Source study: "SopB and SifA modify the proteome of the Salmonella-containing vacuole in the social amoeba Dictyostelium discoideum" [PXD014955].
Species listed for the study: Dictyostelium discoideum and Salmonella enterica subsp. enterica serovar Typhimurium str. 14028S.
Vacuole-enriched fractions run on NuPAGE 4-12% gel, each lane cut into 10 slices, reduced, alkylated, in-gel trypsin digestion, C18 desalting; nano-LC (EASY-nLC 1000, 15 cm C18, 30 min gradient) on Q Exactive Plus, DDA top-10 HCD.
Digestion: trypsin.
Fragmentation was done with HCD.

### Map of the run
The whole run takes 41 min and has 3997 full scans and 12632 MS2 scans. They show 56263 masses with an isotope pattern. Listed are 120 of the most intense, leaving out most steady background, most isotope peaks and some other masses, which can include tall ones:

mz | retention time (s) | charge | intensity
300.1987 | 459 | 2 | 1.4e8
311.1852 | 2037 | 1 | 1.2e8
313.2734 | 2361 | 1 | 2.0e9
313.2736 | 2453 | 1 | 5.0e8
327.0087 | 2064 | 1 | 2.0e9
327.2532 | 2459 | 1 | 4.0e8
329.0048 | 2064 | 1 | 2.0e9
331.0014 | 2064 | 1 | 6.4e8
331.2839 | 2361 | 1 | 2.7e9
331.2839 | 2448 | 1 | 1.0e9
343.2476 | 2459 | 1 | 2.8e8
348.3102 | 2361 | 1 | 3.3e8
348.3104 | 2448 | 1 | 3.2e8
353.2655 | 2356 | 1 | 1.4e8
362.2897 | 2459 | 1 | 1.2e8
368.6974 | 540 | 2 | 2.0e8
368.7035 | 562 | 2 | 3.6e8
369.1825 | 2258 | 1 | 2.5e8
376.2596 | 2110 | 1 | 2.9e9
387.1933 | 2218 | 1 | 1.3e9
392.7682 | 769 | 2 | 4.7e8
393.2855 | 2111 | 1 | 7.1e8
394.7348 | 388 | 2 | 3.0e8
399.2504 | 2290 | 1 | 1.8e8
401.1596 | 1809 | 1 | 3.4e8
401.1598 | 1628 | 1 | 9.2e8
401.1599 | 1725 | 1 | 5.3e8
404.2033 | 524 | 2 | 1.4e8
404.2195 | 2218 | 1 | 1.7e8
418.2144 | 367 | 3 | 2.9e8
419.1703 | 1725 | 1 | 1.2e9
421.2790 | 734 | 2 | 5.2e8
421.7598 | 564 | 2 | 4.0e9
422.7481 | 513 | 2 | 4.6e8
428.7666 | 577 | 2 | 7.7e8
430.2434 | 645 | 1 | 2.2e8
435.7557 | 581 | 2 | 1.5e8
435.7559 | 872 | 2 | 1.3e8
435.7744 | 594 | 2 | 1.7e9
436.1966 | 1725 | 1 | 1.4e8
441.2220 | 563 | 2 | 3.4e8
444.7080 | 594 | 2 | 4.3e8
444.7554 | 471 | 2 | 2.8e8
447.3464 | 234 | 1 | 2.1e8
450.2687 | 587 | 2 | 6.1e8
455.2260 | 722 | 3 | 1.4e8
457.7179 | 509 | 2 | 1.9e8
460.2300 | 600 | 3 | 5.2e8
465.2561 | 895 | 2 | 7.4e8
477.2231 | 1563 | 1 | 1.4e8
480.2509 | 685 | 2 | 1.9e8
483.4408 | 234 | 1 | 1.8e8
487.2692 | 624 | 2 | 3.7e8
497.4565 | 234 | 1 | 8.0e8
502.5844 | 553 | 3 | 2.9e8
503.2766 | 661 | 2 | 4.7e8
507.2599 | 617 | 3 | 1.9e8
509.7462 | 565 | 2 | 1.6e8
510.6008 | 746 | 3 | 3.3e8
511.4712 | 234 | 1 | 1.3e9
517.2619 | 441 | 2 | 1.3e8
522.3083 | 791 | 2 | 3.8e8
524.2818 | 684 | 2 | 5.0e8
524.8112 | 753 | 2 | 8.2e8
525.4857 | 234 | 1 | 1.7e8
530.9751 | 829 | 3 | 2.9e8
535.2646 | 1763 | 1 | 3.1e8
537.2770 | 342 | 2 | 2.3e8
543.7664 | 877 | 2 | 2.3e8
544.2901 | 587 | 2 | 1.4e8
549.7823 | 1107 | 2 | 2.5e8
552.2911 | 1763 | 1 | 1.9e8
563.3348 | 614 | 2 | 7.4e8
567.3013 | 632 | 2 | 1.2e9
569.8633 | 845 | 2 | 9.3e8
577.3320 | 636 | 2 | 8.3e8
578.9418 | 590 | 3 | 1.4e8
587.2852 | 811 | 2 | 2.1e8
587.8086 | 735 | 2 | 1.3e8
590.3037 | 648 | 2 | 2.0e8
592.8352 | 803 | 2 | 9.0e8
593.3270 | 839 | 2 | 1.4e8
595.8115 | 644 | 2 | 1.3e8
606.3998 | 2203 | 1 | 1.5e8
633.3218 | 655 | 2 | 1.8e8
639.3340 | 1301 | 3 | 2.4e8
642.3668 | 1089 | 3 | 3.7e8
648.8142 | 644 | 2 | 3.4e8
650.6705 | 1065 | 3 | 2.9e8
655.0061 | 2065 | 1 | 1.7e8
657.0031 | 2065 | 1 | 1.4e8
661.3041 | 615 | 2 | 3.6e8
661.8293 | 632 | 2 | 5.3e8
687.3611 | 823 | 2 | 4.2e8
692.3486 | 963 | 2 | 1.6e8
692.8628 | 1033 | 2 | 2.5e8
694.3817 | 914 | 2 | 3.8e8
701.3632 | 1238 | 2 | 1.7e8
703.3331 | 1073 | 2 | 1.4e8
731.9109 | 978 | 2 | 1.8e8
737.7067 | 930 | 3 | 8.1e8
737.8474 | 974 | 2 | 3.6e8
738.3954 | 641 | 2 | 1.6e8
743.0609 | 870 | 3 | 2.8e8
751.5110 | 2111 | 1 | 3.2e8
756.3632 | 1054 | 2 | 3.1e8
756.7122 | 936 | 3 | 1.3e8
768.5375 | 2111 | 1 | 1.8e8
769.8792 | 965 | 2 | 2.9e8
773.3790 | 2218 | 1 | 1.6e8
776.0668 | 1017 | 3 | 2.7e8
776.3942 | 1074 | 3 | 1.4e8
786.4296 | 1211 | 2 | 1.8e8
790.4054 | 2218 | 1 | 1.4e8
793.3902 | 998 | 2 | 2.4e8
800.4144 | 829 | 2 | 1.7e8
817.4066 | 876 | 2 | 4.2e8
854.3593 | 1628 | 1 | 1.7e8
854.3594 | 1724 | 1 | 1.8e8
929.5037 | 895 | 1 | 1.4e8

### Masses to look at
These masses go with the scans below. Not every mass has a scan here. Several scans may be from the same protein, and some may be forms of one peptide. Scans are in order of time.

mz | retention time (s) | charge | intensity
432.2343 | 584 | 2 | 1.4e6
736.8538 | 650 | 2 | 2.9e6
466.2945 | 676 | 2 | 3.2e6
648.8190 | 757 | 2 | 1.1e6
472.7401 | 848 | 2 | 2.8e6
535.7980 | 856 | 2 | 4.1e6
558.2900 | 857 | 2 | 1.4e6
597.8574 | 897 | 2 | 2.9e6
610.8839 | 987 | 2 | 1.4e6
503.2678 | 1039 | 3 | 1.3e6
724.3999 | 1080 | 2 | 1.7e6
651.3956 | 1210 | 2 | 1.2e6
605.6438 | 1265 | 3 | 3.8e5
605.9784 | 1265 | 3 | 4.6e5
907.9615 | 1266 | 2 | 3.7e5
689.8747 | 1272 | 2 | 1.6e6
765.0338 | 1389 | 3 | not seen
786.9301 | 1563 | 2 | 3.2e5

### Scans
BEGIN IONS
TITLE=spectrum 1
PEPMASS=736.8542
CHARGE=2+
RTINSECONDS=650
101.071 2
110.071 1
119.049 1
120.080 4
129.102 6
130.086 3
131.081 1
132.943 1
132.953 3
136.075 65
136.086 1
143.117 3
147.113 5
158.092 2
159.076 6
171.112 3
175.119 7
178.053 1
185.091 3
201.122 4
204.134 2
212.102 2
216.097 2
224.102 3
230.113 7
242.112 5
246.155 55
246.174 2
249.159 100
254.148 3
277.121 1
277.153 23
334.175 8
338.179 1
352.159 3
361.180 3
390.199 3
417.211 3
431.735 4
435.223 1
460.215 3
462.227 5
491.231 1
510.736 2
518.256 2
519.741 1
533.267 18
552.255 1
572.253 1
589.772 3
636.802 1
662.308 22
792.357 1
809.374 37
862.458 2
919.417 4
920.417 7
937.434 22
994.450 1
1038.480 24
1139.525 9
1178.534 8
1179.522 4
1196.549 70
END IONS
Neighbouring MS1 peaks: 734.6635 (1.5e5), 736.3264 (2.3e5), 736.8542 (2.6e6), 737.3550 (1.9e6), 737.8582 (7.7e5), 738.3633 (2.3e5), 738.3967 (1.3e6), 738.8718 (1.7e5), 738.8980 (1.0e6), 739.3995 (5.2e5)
Candidates: {"YIGTTQFEATDAR": 0.99}
Peak assignments: y1+ at 175.119, y2+ at 246.155, y3+ at 361.180, y4+ at 462.227, y5+ at 533.267, y6+ at 662.308, y7+ at 809.374, y8+ at 937.434, y9+ at 1038.480, y9++ at 519.741, y10+ at 1139.525, y11+ at 1196.549, b2+ at 277.153, b3+ at 334.175, b4+ at 435.223, y1-NH3+ at 158.092, y8-H2O+ at 919.417, y8-H2O++ at 460.215, y9-H2O++ at 510.736, y11-H2O+ at 1178.534, y11-NH3+ at 1179.522, y11-H2O++ at 589.772, b4-H2O+ at 417.211, b5-H2O+ at 518.256, b9-NH3+ at 994.450, a2+ at 249.159, int. GT-CO at 131.081, int. IG-CO at 143.117, int. GT at 159.076, int. IG at 171.112, int. TQ-H2O at 212.102, int. TQ at 230.113, immonium Q at 101.071, immonium F at 120.080, immonium Y at 136.075

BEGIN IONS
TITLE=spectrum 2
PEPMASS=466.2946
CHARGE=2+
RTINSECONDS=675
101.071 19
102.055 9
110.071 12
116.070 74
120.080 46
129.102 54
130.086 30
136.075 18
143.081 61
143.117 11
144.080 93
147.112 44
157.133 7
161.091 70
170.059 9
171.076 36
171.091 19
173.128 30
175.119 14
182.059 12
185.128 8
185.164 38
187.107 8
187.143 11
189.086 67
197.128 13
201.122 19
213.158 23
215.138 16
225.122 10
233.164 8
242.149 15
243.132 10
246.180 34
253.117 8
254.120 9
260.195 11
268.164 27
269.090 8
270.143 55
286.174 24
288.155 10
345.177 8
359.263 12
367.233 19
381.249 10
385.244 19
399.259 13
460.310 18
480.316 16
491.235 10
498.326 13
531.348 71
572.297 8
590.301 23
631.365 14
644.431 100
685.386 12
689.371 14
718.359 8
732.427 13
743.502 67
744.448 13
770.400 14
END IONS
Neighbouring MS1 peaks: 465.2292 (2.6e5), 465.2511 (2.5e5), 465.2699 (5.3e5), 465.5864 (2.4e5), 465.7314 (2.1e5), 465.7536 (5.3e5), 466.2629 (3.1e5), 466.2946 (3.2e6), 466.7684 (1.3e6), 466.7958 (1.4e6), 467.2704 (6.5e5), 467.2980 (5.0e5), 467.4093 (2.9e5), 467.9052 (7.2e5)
Candidates: {"STVLATIVK": 0.99}
Peak assignments: y1+ at 147.112, y2+ at 246.180, y3+ at 359.263, y4+ at 460.310, y5+ at 531.348, y6+ at 644.431, y7+ at 743.502, b2+ at 189.086, b3+ at 288.155, y1-H2O+ at 129.102, y1-NH3+ at 130.086, b2-H2O+ at 171.076, b3-H2O+ at 270.143, a2+ at 161.091, int. LAT-H2O at 268.164, int. LAT at 286.174, int. TVLA at 385.244, int. LATI at 399.259

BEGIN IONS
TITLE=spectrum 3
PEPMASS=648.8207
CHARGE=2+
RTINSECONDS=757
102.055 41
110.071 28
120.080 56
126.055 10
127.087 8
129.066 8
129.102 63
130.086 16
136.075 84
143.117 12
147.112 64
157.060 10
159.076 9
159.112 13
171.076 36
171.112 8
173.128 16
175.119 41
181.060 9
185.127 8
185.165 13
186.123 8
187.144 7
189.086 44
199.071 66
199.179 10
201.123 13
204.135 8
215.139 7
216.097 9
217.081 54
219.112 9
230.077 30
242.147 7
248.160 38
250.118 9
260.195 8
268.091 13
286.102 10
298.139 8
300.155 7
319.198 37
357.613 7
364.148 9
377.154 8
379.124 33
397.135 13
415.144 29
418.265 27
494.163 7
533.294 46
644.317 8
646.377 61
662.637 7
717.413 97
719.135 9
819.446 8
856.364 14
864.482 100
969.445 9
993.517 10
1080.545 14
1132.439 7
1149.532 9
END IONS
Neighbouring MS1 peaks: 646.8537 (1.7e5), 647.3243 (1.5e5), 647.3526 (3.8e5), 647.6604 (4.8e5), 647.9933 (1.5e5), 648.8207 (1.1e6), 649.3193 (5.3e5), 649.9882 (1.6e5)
Candidates: {"ESSEFALDVATK": 0.99}
Peak assignments: y1+ at 147.112, y2+ at 248.160, y3+ at 319.198, y4+ at 418.265, y5+ at 533.294, y6+ at 646.377, y7+ at 717.413, y8+ at 864.482, y9+ at 993.517, y10+ at 1080.545, b2+ at 217.081, y1-H2O+ at 129.102, y1-NH3+ at 130.086, b2-H2O+ at 199.071, b3-H2O+ at 286.102, b4-H2O+ at 415.144, a1+ at 102.055, a2+ at 189.086, int. VA-CO at 143.117, int. VA at 171.112, int. AL at 185.127, int. FA at 219.112, int. ALD at 300.155, int. SEF at 364.148, immonium F at 120.080

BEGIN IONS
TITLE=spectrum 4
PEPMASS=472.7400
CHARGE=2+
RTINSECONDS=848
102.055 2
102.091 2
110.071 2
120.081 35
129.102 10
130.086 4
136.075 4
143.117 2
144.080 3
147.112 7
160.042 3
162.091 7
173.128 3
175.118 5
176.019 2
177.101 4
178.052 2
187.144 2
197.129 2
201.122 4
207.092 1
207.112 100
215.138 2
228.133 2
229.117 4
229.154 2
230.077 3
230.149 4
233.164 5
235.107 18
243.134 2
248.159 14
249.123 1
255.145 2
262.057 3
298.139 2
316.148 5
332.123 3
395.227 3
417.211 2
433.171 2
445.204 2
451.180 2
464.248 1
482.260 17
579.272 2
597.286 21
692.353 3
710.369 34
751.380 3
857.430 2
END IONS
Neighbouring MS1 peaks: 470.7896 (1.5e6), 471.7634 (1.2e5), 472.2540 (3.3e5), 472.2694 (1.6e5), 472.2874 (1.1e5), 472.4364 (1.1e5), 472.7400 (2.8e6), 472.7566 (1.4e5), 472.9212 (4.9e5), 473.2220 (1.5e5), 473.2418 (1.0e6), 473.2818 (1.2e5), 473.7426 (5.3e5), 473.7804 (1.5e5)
Candidates: {"SFIDSFTK": 0.99}
Peak assignments: y1+ at 147.112, y2+ at 248.159, y3+ at 395.227, y4+ at 482.260, y5+ at 597.286, y6+ at 710.369, y7+ at 857.430, b2+ at 235.107, y1-H2O+ at 129.102, y1-NH3+ at 130.086, y2-H2O+ at 230.149, y4-H2O+ at 464.248, y5-H2O+ at 579.272, y6-H2O+ at 692.353, b4-H2O+ at 445.204, a2+ at 207.112, int. ID-CO at 201.122, int. ID at 229.117, int. FT at 249.123, int. IDS-H2O at 298.139, int. IDS at 316.148, int. DSFT at 451.180, immonium F at 120.081

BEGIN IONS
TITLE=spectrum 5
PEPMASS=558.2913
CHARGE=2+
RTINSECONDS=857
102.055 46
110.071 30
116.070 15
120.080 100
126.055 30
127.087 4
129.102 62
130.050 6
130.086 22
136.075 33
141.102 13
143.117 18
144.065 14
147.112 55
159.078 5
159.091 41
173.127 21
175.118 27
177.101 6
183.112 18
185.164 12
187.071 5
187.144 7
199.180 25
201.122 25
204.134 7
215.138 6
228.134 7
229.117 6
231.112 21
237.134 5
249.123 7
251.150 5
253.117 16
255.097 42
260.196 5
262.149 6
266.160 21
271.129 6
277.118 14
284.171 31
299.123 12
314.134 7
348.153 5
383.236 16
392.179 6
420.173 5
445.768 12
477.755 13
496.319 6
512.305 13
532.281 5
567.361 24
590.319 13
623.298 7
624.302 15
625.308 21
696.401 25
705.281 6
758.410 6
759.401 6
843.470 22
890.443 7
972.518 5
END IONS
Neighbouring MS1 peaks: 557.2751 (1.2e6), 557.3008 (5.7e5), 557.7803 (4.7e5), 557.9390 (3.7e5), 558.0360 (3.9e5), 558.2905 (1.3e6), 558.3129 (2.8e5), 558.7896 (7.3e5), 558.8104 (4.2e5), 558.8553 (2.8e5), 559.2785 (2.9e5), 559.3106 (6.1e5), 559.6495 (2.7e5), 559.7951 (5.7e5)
Candidates: {"[Acetyl]-TEFEAIVHK": 0.99}
Peak assignments: y1+ at 147.112, y2+ at 284.171, y3+ at 383.236, y4+ at 496.319, y5+ at 567.361, y6+ at 696.401, y7+ at 843.470, y8+ at 972.518, b1+ at 144.065, b3+ at 420.173, y1-H2O+ at 129.102, y1-NH3+ at 130.086, y2-H2O+ at 266.160, y8-H2O++ at 477.755, b2-H2O+ at 255.097, a1+ at 116.070, a3+ at 392.179, int. FEA at 348.153, immonium E at 102.055, immonium H at 110.071, immonium F at 120.080

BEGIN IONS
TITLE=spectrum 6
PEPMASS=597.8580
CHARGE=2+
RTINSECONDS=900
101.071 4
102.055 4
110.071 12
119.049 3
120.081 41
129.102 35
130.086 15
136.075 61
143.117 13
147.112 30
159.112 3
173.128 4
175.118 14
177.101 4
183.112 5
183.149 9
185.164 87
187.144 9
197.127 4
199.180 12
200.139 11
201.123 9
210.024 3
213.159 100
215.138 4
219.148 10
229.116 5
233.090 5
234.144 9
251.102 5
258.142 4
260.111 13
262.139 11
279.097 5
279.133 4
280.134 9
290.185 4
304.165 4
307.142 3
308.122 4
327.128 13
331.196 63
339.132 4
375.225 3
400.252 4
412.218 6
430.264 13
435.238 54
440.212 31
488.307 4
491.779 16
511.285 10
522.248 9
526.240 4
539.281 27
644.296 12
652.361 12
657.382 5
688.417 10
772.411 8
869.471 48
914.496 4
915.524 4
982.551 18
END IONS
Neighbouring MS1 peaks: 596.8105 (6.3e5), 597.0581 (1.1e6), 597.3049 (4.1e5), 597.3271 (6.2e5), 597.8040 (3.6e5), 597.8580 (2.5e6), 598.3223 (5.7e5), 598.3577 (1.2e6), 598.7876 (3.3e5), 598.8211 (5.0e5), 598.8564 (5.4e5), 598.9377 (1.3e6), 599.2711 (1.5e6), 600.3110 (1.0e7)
Candidates: {"LVLPDNIVPSK": 0.99}
Peak assignments: y1+ at 147.112, y2+ at 234.144, y3+ at 331.196, y4+ at 430.264, y7+ at 772.411, y8+ at 869.471, y8++ at 435.238, y9+ at 982.551, y9++ at 491.779, b2+ at 213.159, b6+ at 652.361, y1-H2O+ at 129.102, y1-NH3+ at 130.086, a2+ at 185.164, int. VP at 197.127, int. PDN at 327.128, int. LPDN at 440.212, int. PDNIV at 539.281

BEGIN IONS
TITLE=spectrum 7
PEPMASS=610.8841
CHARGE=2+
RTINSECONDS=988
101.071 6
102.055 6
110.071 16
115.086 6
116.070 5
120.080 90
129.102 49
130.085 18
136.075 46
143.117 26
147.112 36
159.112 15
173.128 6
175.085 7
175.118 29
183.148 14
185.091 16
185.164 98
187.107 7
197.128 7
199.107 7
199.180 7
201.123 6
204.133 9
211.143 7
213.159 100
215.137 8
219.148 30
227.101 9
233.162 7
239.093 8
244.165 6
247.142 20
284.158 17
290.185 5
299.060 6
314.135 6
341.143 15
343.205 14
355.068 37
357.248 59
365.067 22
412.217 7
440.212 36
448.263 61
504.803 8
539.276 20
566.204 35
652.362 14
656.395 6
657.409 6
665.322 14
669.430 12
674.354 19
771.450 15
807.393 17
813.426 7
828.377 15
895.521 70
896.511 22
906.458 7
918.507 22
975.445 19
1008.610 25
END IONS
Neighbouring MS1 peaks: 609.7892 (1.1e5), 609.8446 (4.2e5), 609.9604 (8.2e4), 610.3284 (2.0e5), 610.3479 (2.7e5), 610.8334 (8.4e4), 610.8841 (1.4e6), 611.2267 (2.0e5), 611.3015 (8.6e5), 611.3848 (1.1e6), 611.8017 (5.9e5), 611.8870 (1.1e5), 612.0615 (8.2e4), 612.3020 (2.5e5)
Candidates: {"LVLPENVVPIK": 0.99}
Peak assignments: y1+ at 147.112, y3+ at 357.248, y6+ at 669.430, y8+ at 895.521, y8++ at 448.263, y9+ at 1008.610, y9++ at 504.803, b2+ at 213.159, y1-H2O+ at 129.102, y1-NH3+ at 130.085, a2+ at 185.164, int. PEN at 341.143, int. PENV at 440.212, int. PENVV at 539.276, immonium E at 102.055

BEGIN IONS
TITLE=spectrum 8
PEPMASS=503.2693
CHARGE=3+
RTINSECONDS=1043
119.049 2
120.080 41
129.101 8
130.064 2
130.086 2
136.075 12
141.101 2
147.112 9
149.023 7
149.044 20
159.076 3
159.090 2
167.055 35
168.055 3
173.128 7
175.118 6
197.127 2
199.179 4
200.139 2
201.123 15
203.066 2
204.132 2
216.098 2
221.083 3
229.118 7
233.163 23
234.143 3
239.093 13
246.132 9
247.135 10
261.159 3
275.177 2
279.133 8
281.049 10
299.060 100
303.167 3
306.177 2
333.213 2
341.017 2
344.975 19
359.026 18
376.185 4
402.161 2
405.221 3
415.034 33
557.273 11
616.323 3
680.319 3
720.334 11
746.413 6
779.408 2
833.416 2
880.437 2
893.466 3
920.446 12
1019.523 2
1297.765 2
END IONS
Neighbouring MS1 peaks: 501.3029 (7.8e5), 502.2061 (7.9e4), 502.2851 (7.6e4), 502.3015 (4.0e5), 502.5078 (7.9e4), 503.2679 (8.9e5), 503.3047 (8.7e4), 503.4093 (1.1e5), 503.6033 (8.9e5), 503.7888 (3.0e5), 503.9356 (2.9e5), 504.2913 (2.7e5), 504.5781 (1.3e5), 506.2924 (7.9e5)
Candidates: {"LFDIVSLYSSHAR": 0.95}
Peak assignments: y1+ at 175.118, y5+ at 557.273, y6+ at 720.334, y7+ at 833.416, y8+ at 920.446, y9+ at 1019.523, b2+ at 261.159, b3+ at 376.185, a2+ at 233.163, immonium F at 120.080, immonium Y at 136.075

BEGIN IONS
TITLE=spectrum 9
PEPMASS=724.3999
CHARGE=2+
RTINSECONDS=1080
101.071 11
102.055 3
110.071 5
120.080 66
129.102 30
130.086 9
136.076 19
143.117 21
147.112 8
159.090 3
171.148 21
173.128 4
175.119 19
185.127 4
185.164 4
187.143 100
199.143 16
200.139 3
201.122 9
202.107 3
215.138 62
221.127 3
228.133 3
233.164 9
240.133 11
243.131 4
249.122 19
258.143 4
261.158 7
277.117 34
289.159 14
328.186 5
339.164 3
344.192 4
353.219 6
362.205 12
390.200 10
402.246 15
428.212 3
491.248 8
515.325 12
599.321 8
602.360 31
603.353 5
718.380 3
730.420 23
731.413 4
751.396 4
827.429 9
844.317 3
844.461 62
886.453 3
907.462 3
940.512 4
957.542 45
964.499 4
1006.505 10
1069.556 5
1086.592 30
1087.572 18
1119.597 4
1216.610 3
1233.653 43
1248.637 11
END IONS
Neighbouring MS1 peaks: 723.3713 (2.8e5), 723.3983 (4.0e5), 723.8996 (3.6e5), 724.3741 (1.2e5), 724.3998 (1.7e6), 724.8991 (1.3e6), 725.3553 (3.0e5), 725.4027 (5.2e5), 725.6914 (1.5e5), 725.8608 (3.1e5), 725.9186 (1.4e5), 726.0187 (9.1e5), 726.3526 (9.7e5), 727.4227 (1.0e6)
Candidates: {"TLFELNQSLLNR": 0.99}
Peak assignments: y1+ at 175.119, y2+ at 289.159, y3+ at 402.246, y4+ at 515.325, y5+ at 602.360, y6+ at 730.420, y7+ at 844.461, y8+ at 957.542, y9+ at 1086.592, y10+ at 1233.653, b2+ at 215.138, b3+ at 362.205, b4+ at 491.248, b6+ at 718.380, y7-NH3+ at 827.429, y8-NH3+ at 940.512, y9-NH3+ at 1069.556, y10-NH3+ at 1216.610, b3-H2O+ at 344.192, a2+ at 187.143, int. SL-CO at 173.128, int. LN-CO at 200.139, int. SL at 201.122, int. LN at 228.133, int. LF-CO at 233.164, int. EL at 243.131, int. FE-CO at 249.122, int. LF at 261.158, int. FE at 277.117, int. LFE at 390.200, immonium Q at 101.071, immonium E at 102.055, immonium F at 120.080

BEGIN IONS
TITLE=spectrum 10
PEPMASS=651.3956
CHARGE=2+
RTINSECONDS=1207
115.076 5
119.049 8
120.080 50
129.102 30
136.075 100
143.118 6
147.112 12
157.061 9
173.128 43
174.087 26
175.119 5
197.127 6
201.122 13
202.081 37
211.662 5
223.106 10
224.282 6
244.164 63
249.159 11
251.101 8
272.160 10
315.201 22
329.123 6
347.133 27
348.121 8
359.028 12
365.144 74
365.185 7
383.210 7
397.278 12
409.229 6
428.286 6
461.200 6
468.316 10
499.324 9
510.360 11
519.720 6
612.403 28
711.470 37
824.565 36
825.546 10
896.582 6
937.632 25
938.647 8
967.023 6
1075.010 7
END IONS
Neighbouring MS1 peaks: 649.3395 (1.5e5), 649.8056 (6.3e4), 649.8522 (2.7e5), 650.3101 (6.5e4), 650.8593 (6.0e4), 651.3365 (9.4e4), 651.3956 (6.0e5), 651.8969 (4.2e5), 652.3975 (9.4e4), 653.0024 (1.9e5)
Candidates: {"NSYLLVLALAPK": 0.99}
Peak assignments: y1+ at 147.112, y2+ at 244.164, y3+ at 315.201, y4+ at 428.286, y5+ at 499.324, y6+ at 612.403, y7+ at 711.470, y8+ at 824.565, y9+ at 937.632, b2+ at 202.081, b3+ at 365.144, y1-H2O+ at 129.102, b3-H2O+ at 347.133, b3-NH3+ at 348.121, b4-NH3+ at 461.200, a2+ at 174.087, int. SY-CO at 223.106, int. SY at 251.101, int. LVLA at 397.278, immonium Y at 136.075

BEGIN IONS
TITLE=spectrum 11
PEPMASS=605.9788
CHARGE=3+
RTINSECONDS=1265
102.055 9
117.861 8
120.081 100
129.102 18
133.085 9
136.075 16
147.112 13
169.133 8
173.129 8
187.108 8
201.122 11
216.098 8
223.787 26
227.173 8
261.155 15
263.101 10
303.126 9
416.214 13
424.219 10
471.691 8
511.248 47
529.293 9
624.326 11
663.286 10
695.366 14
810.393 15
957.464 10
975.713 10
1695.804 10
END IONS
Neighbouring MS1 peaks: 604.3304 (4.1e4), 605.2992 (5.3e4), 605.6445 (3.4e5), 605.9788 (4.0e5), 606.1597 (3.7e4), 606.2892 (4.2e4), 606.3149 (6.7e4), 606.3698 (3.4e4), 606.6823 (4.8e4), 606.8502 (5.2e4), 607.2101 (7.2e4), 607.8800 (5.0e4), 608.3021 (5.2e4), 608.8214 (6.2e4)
Candidates: {"LSSQISEIFDAISYNK with an M+1 precursor": 0.99}
Peak assignments: y1+ at 147.112, y2+ at 261.155, y3+ at 424.219, y4+ at 511.248, y5+ at 624.326, y6+ at 695.366, y7+ at 810.393, y8+ at 957.464, b2+ at 201.122, b4+ at 416.214, b5+ at 529.293, y1-H2O+ at 129.102, a2+ at 173.129, int. SQ at 216.098, int. FD at 263.101, int. SSQ at 303.126, immonium E at 102.055, immonium F at 120.081, immonium Y at 136.075

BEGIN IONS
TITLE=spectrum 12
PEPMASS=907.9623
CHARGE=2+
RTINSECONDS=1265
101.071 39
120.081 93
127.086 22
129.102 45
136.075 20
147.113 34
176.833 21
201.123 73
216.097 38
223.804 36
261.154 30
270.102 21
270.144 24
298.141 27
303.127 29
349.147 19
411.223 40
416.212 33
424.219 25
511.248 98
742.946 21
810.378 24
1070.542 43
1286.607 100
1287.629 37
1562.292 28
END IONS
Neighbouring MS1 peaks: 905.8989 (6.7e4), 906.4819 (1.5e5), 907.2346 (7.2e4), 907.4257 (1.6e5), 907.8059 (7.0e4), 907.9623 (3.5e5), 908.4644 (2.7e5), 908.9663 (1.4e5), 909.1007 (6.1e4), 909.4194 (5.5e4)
Candidates: {"LSSQISEIFDAISYNK": 0.99}
Peak assignments: y1+ at 147.113, y2+ at 261.154, y3+ at 424.219, y4+ at 511.248, y9+ at 1070.542, y11+ at 1286.607, b2+ at 201.123, b4+ at 416.212, y1-H2O+ at 129.102, b3-H2O+ at 270.144, b12-NH3+ at 1287.629, int. SQ at 216.097, int. SSQ at 303.127, immonium Q at 101.071, immonium F at 120.081, immonium Y at 136.075

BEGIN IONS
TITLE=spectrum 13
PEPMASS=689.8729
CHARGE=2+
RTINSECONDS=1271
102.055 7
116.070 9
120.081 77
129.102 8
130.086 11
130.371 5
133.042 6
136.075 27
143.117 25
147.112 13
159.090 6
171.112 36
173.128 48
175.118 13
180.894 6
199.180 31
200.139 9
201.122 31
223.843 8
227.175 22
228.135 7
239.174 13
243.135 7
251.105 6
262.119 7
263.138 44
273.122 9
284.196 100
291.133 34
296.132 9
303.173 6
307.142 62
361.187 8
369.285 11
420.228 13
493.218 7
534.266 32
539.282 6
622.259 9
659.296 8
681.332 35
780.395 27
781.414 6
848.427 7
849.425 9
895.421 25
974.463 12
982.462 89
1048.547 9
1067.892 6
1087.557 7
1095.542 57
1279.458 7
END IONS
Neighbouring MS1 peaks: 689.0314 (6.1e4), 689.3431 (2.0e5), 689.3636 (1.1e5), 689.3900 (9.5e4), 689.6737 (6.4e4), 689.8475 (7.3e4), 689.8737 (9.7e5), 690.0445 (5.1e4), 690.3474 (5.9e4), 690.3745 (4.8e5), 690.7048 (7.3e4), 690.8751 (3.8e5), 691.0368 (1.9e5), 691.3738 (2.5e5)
Candidates: {"LGLLSDVFNLC[Carbamidomethyl]K": 0.99}
Peak assignments: y1+ at 147.112, y2+ at 307.142, y3+ at 420.228, y4+ at 534.266, y5+ at 681.332, y6+ at 780.395, y7+ at 895.421, y8+ at 982.462, y9+ at 1095.542, b2+ at 171.112, b3+ at 284.196, y1-H2O+ at 129.102, y1-NH3+ at 130.086, a2+ at 143.117, int. LS-CO at 173.128, int. LL-CO at 199.180, int. NL-CO at 200.139, int. LS at 201.122, int. LL at 227.175, int. NL at 228.135, int. FN at 262.119, int. VFN at 361.187, immonium F at 120.081, immonium C(cam) at 133.042

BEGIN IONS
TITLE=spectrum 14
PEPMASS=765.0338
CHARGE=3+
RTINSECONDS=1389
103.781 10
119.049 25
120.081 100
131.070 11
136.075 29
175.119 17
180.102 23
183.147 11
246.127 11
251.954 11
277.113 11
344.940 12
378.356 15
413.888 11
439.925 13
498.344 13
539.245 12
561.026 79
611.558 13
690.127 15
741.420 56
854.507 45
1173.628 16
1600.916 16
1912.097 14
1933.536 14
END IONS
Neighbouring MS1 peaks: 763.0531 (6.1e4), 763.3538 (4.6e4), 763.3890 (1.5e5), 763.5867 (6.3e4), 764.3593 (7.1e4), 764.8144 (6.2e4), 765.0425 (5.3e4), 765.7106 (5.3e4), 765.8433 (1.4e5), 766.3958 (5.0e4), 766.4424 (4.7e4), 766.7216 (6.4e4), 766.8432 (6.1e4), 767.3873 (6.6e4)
Candidates: unidentified

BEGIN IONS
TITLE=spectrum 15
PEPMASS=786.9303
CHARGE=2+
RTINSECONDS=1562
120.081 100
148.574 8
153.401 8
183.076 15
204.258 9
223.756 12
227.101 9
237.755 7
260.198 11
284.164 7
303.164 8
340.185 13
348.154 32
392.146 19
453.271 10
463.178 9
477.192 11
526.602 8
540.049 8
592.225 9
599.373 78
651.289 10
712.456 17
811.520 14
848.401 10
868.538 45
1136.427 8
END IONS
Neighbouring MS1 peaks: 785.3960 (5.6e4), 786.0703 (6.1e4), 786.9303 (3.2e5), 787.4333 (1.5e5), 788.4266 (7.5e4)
Candidates: {"[Acetyl]-SAFEDLGVLPEIIK": 0.99}
Peak assignments: y2+ at 260.198, y5+ at 599.373, y6+ at 712.456, y7+ at 811.520, y8+ at 868.538, b3+ at 348.154, b4+ at 477.192, b5+ at 592.225, b2-H2O+ at 183.076, int. PE at 227.101, int. LPE at 340.185, int. FED at 392.146, int. LPEI at 453.271, int. AFED at 463.178, immonium F at 120.081

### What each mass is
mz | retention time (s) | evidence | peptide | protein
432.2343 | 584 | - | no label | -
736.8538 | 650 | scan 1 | YIGTTQFEATDAR | psaB
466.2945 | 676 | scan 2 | STVLATIVK | psaB
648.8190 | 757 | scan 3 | ESSEFALDVATK | psaB
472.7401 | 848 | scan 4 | SFIDSFTK | psaB
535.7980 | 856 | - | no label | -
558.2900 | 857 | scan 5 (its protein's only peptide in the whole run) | [Acetyl]-TEFEAIVHK | hipA (rests on one peptide)
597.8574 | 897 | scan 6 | LVLPDNIVPSK | psaB
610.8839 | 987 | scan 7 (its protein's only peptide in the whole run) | LVLPENVVPIK | psaA (rests on one peptide)
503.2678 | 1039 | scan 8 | LFDIVSLYSSHAR | ascc2
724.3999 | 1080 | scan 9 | TLFELNQSLLNR | ascc2
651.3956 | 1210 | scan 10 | NSYLLVLALAPK | psaB
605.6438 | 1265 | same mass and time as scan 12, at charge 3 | LSSQISEIFDAISYNK | psaB
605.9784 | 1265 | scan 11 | LSSQISEIFDAISYNK with an M+1 precursor | psaB
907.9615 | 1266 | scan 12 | LSSQISEIFDAISYNK | psaB
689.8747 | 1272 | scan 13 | LGLLSDVFNLC[Carbamidomethyl]K | psaB
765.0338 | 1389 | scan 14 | no label | -
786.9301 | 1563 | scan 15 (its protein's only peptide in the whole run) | [Acetyl]-SAFEDLGVLPEIIK | ddx1 (rests on one peptide)

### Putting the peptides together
- Scans 1, 2, 3, 4, 6, 10, 11, 12 and 13: 8 peptides of Aminopeptidase (psaB, Q55CY7). These scans cover residues 14-24, 130-142, 231-242, 379-394, 445-452, 563-574, 692-700 and 724-735 of its 856 residues.
- Scans 8 and 9: 2 peptides of Activating signal cointegrator 1 complex subunit 2 homolog (ascc2, Q54VC4). These scans cover residues 242-254 and 285-296 of its 941 residues.